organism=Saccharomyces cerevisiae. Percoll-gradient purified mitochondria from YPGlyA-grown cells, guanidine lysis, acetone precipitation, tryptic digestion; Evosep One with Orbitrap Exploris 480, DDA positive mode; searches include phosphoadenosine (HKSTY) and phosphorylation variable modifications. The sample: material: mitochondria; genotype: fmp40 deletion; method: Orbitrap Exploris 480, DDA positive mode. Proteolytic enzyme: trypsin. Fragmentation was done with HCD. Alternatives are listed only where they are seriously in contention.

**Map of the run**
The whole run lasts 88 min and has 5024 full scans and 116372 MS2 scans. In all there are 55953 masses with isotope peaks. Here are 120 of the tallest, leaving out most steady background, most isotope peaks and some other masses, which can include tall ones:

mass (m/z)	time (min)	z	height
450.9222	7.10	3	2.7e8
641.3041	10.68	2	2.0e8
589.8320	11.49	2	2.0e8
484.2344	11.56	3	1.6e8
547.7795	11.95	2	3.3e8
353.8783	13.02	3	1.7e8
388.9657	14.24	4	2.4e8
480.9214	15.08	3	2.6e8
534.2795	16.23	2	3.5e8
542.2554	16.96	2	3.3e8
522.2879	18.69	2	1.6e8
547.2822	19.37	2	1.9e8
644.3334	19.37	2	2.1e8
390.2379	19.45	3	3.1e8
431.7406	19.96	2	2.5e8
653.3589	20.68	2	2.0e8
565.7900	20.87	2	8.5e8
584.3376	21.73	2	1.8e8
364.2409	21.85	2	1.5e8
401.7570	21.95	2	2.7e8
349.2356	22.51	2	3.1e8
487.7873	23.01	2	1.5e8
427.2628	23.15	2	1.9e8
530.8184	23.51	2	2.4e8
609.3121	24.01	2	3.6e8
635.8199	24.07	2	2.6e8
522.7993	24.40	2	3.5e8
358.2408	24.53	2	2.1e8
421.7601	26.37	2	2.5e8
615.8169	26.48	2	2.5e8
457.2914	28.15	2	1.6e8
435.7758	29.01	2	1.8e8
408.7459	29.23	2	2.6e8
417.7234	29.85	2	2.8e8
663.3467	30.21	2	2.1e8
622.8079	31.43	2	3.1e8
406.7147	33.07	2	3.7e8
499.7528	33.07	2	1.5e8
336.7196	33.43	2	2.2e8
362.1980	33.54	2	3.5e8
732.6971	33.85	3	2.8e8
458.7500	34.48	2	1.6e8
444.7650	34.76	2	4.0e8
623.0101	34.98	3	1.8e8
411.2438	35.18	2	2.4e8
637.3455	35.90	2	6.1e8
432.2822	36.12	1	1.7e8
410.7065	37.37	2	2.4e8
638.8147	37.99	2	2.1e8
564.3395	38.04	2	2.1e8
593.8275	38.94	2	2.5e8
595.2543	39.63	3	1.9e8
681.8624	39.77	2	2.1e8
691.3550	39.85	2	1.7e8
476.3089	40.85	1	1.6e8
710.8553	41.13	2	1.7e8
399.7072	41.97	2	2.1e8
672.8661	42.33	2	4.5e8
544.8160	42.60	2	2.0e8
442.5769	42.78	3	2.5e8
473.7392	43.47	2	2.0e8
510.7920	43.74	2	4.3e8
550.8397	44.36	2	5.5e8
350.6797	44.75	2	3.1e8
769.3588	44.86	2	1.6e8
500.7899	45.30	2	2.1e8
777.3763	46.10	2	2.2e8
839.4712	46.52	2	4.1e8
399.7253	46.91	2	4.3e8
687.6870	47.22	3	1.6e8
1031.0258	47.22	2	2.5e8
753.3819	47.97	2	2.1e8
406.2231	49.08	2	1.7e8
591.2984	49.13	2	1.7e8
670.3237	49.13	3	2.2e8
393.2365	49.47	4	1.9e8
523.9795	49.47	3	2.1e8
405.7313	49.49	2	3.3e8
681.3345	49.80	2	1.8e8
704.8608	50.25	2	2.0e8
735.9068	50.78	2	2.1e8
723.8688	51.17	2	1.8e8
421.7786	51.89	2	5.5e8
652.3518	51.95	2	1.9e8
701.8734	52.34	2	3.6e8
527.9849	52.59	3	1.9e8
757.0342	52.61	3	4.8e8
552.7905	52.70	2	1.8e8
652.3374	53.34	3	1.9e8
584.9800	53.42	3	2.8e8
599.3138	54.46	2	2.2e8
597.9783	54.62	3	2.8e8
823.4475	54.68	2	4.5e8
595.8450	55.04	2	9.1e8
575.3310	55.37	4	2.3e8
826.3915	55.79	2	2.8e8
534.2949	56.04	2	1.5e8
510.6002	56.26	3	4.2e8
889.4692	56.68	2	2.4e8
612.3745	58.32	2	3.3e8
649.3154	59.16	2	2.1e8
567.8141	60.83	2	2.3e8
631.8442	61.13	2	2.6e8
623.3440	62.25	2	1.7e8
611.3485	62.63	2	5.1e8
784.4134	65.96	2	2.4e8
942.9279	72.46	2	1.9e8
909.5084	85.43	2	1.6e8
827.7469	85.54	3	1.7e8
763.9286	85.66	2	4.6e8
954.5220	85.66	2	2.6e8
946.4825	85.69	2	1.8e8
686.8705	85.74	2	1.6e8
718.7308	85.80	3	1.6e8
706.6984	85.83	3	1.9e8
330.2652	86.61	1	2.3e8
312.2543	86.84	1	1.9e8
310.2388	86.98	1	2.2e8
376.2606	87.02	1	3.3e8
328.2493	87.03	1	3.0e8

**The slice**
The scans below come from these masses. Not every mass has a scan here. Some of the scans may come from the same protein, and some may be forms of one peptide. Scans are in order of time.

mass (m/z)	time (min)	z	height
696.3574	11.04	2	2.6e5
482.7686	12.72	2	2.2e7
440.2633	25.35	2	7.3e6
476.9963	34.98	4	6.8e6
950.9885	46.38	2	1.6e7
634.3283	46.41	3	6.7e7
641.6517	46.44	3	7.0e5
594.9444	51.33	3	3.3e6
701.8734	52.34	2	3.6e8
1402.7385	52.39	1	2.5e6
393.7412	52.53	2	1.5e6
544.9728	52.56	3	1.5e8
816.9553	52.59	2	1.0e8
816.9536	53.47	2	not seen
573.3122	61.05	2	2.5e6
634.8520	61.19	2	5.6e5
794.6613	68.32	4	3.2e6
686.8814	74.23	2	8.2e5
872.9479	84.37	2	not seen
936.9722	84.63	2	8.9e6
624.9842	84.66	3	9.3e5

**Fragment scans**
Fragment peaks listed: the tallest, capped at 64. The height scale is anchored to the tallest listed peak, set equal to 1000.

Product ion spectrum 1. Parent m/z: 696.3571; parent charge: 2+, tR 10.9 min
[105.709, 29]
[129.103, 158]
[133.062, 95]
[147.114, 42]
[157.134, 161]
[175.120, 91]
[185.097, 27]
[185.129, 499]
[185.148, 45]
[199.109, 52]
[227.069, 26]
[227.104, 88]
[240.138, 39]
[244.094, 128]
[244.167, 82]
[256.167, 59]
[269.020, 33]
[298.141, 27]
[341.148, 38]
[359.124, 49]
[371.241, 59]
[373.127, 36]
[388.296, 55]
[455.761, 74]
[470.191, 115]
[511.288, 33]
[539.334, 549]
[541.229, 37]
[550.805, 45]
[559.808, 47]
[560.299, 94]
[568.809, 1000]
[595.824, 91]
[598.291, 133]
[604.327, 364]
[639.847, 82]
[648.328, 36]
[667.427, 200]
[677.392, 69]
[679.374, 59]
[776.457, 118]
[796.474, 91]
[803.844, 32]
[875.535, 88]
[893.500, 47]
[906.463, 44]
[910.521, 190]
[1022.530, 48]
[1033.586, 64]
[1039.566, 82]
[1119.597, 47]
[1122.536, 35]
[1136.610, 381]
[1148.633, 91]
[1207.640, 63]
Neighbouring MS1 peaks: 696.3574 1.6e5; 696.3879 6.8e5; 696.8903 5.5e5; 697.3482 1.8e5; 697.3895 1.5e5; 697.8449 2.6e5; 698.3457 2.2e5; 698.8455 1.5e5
Ranking:
1. DQDSAVVSSN[+0.9840]IKK, probability 0.85
Protein: Cytochrome b-c1 complex subunit 2, mitochondrial (QCR2, P07257)
Ion assignments: {"129.10": "y1-H2O", "244.09": "b2", "776.46": "y7", "1148.63": "y11", "875.54": "y8", "677.39": "y6", "1033.59": "y10", "388.30": "y3", "359.12": "b3", "147.11": "y1", "227.07": "b2-NH3"}

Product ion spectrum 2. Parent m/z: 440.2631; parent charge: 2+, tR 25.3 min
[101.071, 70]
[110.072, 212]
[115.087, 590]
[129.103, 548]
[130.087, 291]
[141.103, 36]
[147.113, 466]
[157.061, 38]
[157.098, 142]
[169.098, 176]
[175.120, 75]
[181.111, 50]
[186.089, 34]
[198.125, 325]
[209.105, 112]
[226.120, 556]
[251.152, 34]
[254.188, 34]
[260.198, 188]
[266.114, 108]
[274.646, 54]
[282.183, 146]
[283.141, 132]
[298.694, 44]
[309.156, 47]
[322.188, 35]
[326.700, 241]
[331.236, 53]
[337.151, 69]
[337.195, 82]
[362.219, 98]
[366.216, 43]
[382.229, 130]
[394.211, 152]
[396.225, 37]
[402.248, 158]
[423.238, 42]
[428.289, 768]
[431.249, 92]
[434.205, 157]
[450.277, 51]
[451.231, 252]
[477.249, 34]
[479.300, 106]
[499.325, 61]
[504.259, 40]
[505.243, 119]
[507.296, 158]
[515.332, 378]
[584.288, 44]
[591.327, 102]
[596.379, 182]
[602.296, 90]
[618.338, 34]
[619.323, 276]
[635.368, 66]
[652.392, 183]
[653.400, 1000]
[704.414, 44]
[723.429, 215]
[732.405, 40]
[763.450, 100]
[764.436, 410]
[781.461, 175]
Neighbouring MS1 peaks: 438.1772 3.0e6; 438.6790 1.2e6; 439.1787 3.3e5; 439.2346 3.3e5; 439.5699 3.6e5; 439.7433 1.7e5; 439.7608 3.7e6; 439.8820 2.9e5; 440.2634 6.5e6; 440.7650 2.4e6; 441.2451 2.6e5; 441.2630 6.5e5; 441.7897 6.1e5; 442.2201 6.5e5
Ranking:
1. GVAHLLNR, probability 0.98
Protein: Cytochrome b-c1 complex subunit 2, mitochondrial (QCR2, P07257)
Ion assignments: {"129.10": "a2", "515.33": "y4", "326.70": "y5²⁺", "723.43": "y6", "110.07": "immonium H", "652.39": "y5", "402.25": "y3", "157.10": "b2", "362.22": "y6²⁺", "175.12": "y1", "635.37": "y5-NH3", "322.19": "int AHL"}

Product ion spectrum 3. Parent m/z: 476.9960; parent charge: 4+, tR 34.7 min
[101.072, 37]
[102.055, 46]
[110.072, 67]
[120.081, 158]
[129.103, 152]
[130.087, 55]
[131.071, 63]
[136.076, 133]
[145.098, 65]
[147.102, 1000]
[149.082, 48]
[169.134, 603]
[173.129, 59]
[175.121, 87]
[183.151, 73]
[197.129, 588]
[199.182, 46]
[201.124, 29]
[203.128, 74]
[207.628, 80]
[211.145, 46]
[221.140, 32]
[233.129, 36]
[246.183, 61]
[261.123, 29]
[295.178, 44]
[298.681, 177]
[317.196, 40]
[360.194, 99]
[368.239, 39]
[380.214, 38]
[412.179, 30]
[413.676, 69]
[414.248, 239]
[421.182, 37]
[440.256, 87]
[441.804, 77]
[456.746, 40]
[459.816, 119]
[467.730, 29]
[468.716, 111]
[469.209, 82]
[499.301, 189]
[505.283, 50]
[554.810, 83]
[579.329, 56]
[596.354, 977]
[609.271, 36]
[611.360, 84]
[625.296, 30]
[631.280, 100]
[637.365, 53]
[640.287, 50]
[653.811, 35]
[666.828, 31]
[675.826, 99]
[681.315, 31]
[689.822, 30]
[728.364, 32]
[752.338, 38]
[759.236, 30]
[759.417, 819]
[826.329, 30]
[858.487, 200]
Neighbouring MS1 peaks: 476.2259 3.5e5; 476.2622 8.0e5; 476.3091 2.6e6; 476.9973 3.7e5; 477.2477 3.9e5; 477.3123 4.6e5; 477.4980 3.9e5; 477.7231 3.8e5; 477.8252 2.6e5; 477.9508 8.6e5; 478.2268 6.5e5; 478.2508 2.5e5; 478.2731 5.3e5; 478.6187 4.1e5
Ranking:
1. TAFKPHELTESVLPAAR + a calcium ion in place of two protons (+37.947 Da) (site open), probability 0.40
Protein: Cytochrome b-c1 complex subunit 2, mitochondrial (QCR2, P07257), if the peptide is right
Ion assignments: {"414.25": "y4", "120.08": "immonium F", "631.28": "b11-H2O²⁺", "175.12": "y1", "207.63": "y4²⁺", "110.07": "immonium H", "145.10": "a2", "640.29": "b11²⁺", "102.06": "immonium E", "317.20": "y3", "681.32": "b12-NH3²⁺", "689.82": "b12²⁺"}

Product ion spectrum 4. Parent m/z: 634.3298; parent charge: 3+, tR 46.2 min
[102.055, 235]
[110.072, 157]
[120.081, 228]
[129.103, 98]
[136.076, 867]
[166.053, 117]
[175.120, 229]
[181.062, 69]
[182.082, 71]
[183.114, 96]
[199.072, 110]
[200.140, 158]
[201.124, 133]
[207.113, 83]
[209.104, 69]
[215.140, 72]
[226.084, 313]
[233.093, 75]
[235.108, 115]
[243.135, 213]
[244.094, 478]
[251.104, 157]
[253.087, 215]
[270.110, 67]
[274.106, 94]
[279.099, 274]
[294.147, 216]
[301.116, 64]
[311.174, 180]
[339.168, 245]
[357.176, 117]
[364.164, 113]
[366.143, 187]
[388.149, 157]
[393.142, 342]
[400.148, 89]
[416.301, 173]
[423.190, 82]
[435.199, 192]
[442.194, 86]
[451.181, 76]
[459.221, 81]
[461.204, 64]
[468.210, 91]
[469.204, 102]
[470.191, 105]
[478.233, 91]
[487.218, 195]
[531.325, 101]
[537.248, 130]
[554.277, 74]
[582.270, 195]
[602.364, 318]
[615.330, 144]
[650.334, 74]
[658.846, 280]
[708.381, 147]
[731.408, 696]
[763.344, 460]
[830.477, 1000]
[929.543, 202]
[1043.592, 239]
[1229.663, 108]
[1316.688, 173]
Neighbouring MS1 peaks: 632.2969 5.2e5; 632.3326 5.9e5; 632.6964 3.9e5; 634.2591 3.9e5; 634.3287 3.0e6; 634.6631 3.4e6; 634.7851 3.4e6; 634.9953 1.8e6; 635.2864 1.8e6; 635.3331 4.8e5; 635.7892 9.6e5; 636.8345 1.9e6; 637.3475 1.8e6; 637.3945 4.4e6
Ranking:
1. ENLEVSGENVVEADLKR, probability 0.99
Protein: Cytochrome b-c1 complex subunit 2, mitochondrial (QCR2, P07257)
Ion assignments: {"830.48": "y7", "731.41": "y6", "244.09": "b2", "602.36": "y5", "226.08": "b2-H2O", "658.85": "y12²⁺", "339.17": "b3-H2O", "1043.59": "y9", "102.06": "a1", "175.12": "y1", "243.14": "int LE", "929.54": "y8", "1316.69": "y12", "416.30": "y3", "200.14": "y3-NH3²⁺", "388.15": "int SGEN", "708.38": "y13²⁺", "615.33": "y11²⁺", "357.18": "b3", "1229.66": "y11", "531.33": "y4", "274.11": "int SGE", "468.21": "b4-H2O", "650.33": "y12-NH3²⁺", "215.14": "int LE-CO", "301.12": "int GEN"}

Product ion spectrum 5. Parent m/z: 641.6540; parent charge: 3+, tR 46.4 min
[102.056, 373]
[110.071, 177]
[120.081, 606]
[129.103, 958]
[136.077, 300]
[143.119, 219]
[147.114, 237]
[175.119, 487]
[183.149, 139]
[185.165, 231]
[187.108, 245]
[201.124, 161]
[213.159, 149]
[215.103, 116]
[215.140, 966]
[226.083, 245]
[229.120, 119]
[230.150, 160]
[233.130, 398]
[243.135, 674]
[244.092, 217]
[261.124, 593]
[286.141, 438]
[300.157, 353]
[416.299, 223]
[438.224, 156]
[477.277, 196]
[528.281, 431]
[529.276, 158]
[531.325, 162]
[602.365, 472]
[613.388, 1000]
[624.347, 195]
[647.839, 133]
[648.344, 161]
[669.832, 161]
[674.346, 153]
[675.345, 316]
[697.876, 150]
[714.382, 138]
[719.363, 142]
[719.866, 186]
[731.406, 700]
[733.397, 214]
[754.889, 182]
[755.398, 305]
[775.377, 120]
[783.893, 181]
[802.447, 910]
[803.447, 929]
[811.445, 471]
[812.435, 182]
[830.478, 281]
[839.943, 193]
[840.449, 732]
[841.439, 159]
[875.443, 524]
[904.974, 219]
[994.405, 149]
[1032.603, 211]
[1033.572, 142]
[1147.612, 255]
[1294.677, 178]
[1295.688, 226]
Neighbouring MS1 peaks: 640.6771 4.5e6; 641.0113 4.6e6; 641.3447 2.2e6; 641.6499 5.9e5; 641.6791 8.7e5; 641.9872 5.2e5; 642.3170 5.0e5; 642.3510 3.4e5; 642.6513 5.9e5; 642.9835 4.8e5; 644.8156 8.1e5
Compared with scan 4, the neutral mass is about 21.97 Da heavier. Recurring here: scan 4's b2, y1, y3, y4, y5, y6 and y7. Moved by the same mass, divided by the ion's charge: scan 4's y12²⁺ to 669.83, y13²⁺ to 719.36.
Ranking:
1. ENLEVSGENVVEADLKR + a sodium ion in place of a proton (+21.982 Da) (site open), probability 0.90
Protein: Cytochrome b-c1 complex subunit 2, mitochondrial (QCR2, P07257)
Ion assignments: {"840.45": "y15²⁺", "731.41": "y6", "175.12": "y1", "602.37": "y5", "102.06": "a1", "300.16": "int VEA", "830.48": "y7", "226.08": "b2-H2O", "416.30": "y3", "244.09": "b2", "719.87": "y13²⁺ M+1", "783.89": "y14²⁺", "531.33": "y4", "669.83": "y12²⁺", "994.41": "b9", "719.36": "y13²⁺", "714.38": "y6-NH3", "775.38": "y14-NH3²⁺"}

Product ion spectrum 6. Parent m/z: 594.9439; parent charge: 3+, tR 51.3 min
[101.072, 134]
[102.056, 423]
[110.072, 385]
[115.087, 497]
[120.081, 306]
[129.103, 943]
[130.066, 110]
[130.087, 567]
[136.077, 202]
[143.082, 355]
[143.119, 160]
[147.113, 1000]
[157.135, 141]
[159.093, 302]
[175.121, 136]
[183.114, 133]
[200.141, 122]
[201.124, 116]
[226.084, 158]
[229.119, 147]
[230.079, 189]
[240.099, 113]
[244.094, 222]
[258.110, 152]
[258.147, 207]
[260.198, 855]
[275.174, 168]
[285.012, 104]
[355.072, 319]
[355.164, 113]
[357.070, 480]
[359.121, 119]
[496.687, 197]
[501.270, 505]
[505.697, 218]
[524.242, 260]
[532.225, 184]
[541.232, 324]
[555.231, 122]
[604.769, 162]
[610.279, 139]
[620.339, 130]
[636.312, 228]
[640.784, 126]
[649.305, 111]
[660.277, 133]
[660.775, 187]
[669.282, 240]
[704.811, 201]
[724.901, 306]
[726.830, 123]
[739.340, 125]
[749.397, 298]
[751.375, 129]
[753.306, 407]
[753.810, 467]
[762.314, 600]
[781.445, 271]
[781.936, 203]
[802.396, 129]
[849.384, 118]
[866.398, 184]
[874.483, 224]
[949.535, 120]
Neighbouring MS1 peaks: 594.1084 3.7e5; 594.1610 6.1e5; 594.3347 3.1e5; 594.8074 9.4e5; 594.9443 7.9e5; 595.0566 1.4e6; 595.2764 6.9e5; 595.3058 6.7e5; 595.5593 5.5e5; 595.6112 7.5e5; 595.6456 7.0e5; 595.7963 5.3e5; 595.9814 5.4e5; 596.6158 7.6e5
Ranking:
1. ENLEVSGENVVEADLK plus a calcium ion in place of two protons (+37.947 Da), site not determined, probability 0.40
Protein: Cytochrome b-c1 complex subunit 2, mitochondrial (QCR2, P07257), if the peptide is right
Ion assignments: {"147.11": "y1", "129.10": "y1-H2O", "260.20": "y2", "130.09": "y1-NH3", "102.06": "a1", "244.09": "b2", "704.81": "y13-H2O²⁺", "226.08": "b2-H2O", "640.78": "y12-NH3²⁺", "649.31": "y12²⁺"}

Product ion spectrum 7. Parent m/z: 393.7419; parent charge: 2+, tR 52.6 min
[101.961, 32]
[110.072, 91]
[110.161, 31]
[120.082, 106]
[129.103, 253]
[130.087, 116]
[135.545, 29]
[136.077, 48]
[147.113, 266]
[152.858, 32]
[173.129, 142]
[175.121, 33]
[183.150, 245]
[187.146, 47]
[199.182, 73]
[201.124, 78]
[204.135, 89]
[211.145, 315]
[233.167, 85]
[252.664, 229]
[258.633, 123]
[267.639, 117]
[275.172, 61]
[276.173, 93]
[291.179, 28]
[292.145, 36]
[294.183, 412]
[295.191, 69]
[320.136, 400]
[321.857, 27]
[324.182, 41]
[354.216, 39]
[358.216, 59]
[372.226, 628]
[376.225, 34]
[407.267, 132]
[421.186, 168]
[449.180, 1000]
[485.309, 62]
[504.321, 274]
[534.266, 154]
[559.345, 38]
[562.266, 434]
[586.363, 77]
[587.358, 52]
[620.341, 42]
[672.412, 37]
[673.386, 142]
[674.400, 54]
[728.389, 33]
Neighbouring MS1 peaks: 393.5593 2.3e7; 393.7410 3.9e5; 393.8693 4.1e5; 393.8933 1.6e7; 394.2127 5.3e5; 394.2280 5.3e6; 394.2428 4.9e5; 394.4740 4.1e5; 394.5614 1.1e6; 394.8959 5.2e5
Ranking:
1. LSTLPAGK, probability 0.99
Protein: Cytochrome b-c1 complex subunit 2, mitochondrial (QCR2, P07257)
Ion assignments: {"372.23": "y4", "147.11": "y1", "129.10": "y1-H2O", "173.13": "a2", "673.39": "y7", "130.09": "y1-NH3", "204.14": "y2", "201.12": "b2", "586.36": "y6", "485.31": "y5", "275.17": "y3", "354.22": "y4-H2O"}

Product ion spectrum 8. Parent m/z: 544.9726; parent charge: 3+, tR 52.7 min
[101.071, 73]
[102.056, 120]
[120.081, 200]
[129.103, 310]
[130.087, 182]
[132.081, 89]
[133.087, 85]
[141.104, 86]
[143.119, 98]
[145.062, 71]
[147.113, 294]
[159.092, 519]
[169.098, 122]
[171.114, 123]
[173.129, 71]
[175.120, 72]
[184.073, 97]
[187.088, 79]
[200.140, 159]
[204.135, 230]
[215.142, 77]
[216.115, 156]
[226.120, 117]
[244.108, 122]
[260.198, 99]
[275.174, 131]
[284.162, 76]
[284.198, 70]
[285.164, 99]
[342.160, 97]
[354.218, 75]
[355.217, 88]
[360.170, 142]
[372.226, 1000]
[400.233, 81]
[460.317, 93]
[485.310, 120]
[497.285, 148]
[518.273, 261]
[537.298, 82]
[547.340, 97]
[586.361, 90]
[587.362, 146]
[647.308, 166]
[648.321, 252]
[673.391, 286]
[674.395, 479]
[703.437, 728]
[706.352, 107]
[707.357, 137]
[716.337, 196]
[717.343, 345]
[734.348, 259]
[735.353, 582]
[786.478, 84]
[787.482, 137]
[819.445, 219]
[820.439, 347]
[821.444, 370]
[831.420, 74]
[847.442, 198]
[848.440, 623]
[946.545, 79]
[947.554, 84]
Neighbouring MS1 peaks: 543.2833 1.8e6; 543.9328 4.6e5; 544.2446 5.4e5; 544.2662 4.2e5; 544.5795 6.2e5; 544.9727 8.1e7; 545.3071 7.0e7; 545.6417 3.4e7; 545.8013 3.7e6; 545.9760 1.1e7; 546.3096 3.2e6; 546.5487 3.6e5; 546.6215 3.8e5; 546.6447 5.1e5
Relative to scan 7, the neutral mass is about 846.43 Da heavier. The two peak together, so the shorter may have broken off the longer in the ion source. Shared peaks include that scan's y1, y2, y3, y4, y5, y6 and y7.
Ranking:
1. RFVDESLLSTLPAGK, probability 0.99
Protein: Cytochrome b-c1 complex subunit 2, mitochondrial (QCR2, P07257)
Ion assignments: {"372.23": "y4", "129.10": "y1-H2O", "147.11": "y1", "673.39": "y7", "518.27": "b4", "734.35": "b6", "204.14": "y2", "819.45": "a7", "120.08": "immonium F", "847.44": "b7", "716.34": "b6-H2O", "130.09": "y1-NH3", "647.31": "b5", "275.17": "y3", "102.06": "immonium E", "485.31": "y5", "226.12": "int PAG", "706.35": "a6", "586.36": "y6", "786.48": "y8"}

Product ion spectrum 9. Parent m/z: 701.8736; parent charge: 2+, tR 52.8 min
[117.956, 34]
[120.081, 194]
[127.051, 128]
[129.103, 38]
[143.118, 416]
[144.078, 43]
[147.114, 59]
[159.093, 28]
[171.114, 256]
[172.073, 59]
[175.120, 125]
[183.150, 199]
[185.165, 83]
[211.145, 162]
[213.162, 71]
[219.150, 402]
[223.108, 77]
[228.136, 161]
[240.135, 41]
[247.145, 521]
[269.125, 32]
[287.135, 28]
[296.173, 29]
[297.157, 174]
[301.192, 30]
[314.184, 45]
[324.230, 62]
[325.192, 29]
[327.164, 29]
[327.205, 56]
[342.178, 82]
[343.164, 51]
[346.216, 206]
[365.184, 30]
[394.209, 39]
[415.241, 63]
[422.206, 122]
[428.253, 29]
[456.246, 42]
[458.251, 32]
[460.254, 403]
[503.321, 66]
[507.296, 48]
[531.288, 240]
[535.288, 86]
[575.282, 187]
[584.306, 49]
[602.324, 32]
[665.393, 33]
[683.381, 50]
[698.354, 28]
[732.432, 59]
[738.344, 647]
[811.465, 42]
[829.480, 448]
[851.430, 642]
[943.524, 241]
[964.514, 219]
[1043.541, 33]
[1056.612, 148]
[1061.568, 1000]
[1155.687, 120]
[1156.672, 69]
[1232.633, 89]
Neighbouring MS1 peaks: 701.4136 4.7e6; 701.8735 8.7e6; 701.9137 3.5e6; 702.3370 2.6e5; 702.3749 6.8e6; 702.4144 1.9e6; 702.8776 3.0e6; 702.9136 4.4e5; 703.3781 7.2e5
Ranking:
1. GLGNPLLYDGVER, probability 0.99
Protein: Cytochrome b-c1 complex subunit 2, mitochondrial (QCR2, P07257)
Ion assignments: {"1061.57": "y9", "738.34": "y6", "851.43": "y7", "143.12": "a2", "460.25": "y4", "171.11": "b2", "531.29": "y9²⁺", "964.51": "y8", "183.15": "int PL-CO", "575.28": "y5", "211.15": "int PL", "228.14": "b3", "175.12": "y1", "422.21": "b5-NH3", "1232.63": "y11", "535.29": "b6-NH3", "342.18": "b4", "324.23": "int PLL", "172.07": "int GN", "314.18": "a4", "144.08": "int GN-CO", "602.32": "int PLLYD", "269.13": "int GNP", "287.14": "y2-NH3"}
Probably mixed in: FVVLNPTQSGLVK (2+), giving y1 147.11, b2 247.15, b3 346.22, y5 503.32, y7 732.43, y8 829.48, y9 943.52, y10 1056.61

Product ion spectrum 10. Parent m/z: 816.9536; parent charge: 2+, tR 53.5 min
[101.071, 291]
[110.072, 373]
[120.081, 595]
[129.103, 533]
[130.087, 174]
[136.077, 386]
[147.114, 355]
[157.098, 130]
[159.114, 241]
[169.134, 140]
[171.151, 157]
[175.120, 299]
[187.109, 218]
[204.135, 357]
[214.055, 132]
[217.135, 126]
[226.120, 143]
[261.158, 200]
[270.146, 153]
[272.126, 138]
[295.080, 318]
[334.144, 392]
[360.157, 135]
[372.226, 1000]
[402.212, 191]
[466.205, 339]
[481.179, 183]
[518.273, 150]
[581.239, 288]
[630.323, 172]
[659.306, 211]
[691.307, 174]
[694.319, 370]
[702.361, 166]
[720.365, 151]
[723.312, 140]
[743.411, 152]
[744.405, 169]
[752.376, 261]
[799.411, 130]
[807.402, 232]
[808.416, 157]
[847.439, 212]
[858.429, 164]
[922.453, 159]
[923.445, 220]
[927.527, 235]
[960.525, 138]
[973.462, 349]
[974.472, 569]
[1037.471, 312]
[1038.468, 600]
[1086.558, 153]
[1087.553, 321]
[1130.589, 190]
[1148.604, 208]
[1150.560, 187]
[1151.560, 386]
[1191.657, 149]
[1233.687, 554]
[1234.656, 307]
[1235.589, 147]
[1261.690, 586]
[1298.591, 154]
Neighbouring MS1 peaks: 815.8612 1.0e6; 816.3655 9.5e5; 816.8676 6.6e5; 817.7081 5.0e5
Same neutral mass as scan 8, at another charge. Recurring here: scan 8's b4, b7, y1, y2 and y4.
Ranking:
1. RFVDESLLSTLPAGK, probability 0.99
Protein: Cytochrome b-c1 complex subunit 2, mitochondrial (QCR2, P07257)
Ion assignments: {"372.23": "y4", "120.08": "immonium F", "1261.69": "b11", "1233.69": "a11", "129.10": "y1-H2O", "204.14": "y2", "147.11": "y1", "187.11": "y2-NH3", "847.44": "b7", "1148.60": "b10", "1130.59": "b10-H2O", "130.09": "y1-NH3", "518.27": "b4", "226.12": "int PAG", "960.53": "b8"}

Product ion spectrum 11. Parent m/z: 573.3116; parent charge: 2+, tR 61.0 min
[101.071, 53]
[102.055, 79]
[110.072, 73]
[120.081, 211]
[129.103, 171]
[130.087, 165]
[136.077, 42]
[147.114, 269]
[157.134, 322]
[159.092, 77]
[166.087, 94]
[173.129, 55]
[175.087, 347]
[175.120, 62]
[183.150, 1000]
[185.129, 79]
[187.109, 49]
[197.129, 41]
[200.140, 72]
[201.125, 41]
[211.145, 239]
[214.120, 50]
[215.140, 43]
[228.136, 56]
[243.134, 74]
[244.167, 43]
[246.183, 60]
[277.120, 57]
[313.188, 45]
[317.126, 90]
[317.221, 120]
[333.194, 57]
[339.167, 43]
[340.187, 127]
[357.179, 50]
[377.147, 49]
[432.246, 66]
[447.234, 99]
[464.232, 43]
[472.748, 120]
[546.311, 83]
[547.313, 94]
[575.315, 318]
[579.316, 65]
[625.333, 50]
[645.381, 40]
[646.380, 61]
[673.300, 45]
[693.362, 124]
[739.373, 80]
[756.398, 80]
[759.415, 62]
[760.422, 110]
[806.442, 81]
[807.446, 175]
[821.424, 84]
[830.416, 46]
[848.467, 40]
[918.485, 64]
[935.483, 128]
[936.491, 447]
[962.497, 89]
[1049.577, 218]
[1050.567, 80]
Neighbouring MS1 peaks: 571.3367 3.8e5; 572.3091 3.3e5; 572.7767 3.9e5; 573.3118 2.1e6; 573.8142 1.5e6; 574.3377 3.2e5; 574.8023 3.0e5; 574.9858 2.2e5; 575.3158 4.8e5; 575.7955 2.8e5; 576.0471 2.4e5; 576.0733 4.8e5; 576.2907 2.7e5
Ranking:
1. PIELNFDAVK, probability 0.90
Protein: Cytochrome b-c1 complex subunit 2, mitochondrial (QCR2, P07257)
Ion assignments: {"183.15": "a2", "147.11": "y1", "211.15": "b2", "120.08": "immonium F", "129.10": "y1-H2O", "130.09": "y1-NH3", "935.48": "y8", "340.19": "b3", "693.36": "y6", "317.22": "y3", "806.44": "y7", "102.06": "immonium E", "432.25": "y4", "579.32": "y5", "246.18": "y2", "357.18": "int ELN", "377.15": "int NFD", "339.17": "int ELN-H2O"}

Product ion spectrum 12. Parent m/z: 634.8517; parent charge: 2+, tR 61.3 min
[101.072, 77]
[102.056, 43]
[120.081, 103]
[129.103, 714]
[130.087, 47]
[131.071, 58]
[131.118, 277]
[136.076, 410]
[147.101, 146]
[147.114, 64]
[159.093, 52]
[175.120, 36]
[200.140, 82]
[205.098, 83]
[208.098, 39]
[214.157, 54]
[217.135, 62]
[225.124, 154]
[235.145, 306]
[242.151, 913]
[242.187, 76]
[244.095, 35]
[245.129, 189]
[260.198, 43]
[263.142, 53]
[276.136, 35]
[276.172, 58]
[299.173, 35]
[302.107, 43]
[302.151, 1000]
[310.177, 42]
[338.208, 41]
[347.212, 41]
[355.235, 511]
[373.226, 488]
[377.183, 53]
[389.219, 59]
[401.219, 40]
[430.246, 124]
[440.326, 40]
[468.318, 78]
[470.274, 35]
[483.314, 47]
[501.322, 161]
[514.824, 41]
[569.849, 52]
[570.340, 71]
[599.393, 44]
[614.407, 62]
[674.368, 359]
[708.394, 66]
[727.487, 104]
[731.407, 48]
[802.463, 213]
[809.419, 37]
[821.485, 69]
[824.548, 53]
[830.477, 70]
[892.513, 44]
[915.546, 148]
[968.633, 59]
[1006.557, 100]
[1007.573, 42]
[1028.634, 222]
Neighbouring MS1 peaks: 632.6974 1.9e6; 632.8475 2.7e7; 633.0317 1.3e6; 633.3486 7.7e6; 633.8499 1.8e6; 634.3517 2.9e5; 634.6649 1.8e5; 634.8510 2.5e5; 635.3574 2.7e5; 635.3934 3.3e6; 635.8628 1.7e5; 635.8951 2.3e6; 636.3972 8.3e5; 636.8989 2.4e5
Ranking:
1. YVNALADVLYK, probability 0.80
Protein: Cytochrome b-c1 complex subunit 2, mitochondrial (QCR2, P07257), if the peptide is right
Ion assignments: {"129.10": "y1-H2O", "136.08": "immonium Y", "235.15": "a2", "245.13": "b2-H2O", "1006.56": "y9", "821.49": "y7", "708.39": "y6", "147.11": "y1", "263.14": "b2", "377.18": "b3", "130.09": "y1-NH3", "892.51": "y8", "310.18": "y2"}

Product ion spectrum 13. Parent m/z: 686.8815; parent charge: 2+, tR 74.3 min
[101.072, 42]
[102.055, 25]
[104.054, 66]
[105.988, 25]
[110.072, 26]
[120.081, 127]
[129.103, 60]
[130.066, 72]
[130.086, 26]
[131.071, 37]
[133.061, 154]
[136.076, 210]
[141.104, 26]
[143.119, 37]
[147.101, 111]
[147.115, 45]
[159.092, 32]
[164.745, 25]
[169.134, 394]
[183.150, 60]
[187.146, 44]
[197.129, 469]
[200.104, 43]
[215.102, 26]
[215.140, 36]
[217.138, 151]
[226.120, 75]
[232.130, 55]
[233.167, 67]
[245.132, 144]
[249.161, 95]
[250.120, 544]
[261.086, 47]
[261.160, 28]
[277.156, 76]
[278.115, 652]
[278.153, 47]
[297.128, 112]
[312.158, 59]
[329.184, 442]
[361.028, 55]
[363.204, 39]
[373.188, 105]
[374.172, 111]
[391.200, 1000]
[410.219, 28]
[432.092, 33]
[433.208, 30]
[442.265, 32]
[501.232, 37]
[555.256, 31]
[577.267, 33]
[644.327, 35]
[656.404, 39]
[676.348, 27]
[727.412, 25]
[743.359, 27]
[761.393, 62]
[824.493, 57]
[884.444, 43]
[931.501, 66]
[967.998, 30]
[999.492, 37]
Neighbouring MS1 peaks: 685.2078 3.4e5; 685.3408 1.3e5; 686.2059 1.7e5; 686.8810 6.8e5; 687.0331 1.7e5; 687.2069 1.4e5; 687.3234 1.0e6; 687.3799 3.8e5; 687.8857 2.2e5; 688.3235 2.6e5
Ranking:
1. FIGDSVAAIGIPVN, probability 0.99
Protein: Cytochrome b-c1 complex subunit 2, mitochondrial (QCR2, P07257)
Ion assignments: {"329.18": "y3", "133.06": "y1", "120.08": "immonium F", "233.17": "a2", "931.50": "b10", "761.39": "b8", "312.16": "y3-NH3", "232.13": "y2", "442.27": "y4", "433.21": "b4", "261.16": "b2", "743.36": "b8-H2O", "215.10": "y2-NH3"}

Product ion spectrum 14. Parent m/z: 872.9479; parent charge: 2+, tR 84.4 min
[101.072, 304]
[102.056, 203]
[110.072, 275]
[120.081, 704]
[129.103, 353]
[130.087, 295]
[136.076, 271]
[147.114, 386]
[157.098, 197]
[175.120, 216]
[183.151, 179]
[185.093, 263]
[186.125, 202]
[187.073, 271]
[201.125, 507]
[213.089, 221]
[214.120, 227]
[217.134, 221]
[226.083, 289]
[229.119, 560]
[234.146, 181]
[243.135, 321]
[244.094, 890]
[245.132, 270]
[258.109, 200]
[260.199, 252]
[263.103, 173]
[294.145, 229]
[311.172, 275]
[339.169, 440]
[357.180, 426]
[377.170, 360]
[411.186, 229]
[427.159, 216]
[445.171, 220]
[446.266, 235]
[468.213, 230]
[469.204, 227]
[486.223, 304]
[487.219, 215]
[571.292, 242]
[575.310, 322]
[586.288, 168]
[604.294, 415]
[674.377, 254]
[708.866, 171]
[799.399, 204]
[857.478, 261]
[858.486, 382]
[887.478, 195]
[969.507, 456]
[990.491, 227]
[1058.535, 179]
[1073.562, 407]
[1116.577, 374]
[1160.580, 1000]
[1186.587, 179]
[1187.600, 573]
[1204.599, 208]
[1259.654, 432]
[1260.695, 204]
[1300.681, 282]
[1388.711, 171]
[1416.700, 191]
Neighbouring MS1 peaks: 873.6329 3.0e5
Relative to scan 4, the neutral mass is about 156.09 Da lighter. The peaks in common include that scan's b2 and b3. Shifted by that mass: scan 4's y5 to 446.27 (y4 here), y6 to 575.31 (y5 here), y7 to 674.38 (y6 here), y11 to 1073.56 (y10 here), y12 to 1160.58 (y11 here).
Ranking:
1. ENLEVSGENVVEADLK, probability 0.90
Protein: Cytochrome b-c1 complex subunit 2, mitochondrial (QCR2, P07257)
Ion assignments: {"1160.58": "y11", "244.09": "b2", "339.17": "b3-H2O", "1259.65": "y12", "357.18": "b3", "1073.56": "y10", "147.11": "y1", "129.10": "y1-H2O", "575.31": "y5", "486.22": "b4", "130.09": "y1-NH3", "226.08": "b2-H2O", "674.38": "y6", "260.20": "y2", "446.27": "y4", "468.21": "b4-H2O", "469.20": "b4-NH3", "799.40": "y15-H2O²⁺", "102.06": "a1", "887.48": "y8", "1388.71": "y13"}

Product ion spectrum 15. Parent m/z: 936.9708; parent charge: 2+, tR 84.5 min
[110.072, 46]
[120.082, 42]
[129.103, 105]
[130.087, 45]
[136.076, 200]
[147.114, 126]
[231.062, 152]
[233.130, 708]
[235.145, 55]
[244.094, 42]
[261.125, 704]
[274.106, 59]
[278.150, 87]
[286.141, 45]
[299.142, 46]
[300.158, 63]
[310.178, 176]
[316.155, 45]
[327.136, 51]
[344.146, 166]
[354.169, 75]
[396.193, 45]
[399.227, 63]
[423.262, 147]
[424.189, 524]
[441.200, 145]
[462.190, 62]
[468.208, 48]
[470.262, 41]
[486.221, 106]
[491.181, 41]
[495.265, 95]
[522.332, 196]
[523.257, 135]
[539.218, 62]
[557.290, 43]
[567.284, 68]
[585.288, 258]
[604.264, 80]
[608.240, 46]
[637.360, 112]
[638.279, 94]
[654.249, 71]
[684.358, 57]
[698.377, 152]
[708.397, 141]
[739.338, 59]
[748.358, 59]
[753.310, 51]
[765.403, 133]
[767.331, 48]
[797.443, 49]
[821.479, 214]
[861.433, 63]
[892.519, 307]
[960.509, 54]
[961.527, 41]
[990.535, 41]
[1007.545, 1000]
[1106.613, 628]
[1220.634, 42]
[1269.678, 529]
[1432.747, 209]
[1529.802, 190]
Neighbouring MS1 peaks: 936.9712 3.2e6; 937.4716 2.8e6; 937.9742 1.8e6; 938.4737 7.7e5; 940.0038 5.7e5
Ranking:
1. DDLPYYVN[+0.9840]ALADVLYK, probability 0.99
Protein: Cytochrome b-c1 complex subunit 2, mitochondrial (QCR2, P07257)
Ion assignments: {"1007.55": "y9", "233.13": "int PY-CO", "261.13": "int PY", "1106.61": "y10", "1269.68": "y11", "424.19": "int PYY", "892.52": "y8", "821.48": "y7", "1432.75": "y12", "136.08": "immonium Y", "522.33": "y4", "1529.80": "y13", "310.18": "y2", "344.15": "b3", "231.06": "b2", "423.26": "y3", "441.20": "b4", "708.40": "y6", "523.26": "int PYYV", "765.40": "y13²⁺", "147.11": "y1", "637.36": "y5", "129.10": "y1-H2O", "495.27": "y9-H2O²⁺", "604.26": "b5", "399.23": "int VN[+0.9840]AL", "300.16": "int N[+0.9840]AL", "739.34": "a6", "327.14": "int YY", "767.33": "b6", "299.14": "int YY-CO", "286.14": "int VN[+0.9840]A", "130.09": "y1-NH3", "316.16": "a3"}

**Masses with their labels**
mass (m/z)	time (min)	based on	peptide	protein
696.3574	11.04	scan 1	DQDSAVVSSN[+0.9840]IKK	QCR2
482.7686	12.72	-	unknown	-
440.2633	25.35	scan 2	GVAHLLNR	QCR2
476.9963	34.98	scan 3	TAFKPHELTESVLPAAR with a calcium ion in place of two protons (+37.947 Da); the site is not settled (only a guess)	QCR2, if the peptide is right
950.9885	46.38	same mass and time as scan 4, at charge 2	ENLEVSGENVVEADLKR	QCR2
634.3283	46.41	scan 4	ENLEVSGENVVEADLKR	QCR2
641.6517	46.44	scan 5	ENLEVSGENVVEADLKR, carrying a sodium ion in place of a proton (+21.982 Da) at an undetermined site	QCR2
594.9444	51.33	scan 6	ENLEVSGENVVEADLK, carrying a calcium ion in place of two protons (+37.947 Da) at an undetermined site (only a guess)	QCR2, if the peptide is right
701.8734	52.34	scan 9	GLGNPLLYDGVER	QCR2
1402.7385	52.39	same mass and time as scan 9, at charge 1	GLGNPLLYDGVER	QCR2
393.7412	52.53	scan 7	LSTLPAGK	QCR2
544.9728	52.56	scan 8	RFVDESLLSTLPAGK	QCR2
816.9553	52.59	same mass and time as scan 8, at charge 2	RFVDESLLSTLPAGK	QCR2
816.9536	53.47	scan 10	RFVDESLLSTLPAGK	QCR2
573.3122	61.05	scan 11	PIELNFDAVK	QCR2
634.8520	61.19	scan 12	YVNALADVLYK (uncertain)	QCR2, if the peptide is right
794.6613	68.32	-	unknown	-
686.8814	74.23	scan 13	FIGDSVAAIGIPVN	QCR2
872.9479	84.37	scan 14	ENLEVSGENVVEADLK	QCR2
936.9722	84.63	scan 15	DDLPYYVN[+0.9840]ALADVLYK	QCR2
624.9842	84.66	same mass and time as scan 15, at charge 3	DDLPYYVN[+0.9840]ALADVLYK	QCR2

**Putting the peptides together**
- Scans 1, 2, 4, 5, 7, 8, 9, 10, 11, 13, 14 and 15: 10 peptides of Cytochrome b-c1 complex subunit 2, mitochondrial (QCR2, P07257). These scans cover residues 46-53, 96-111, 154-166, 183-213, 233-246, 291-303 and 335-344 of its 368 residues. Scans 3, 6 and 12 may belong here too.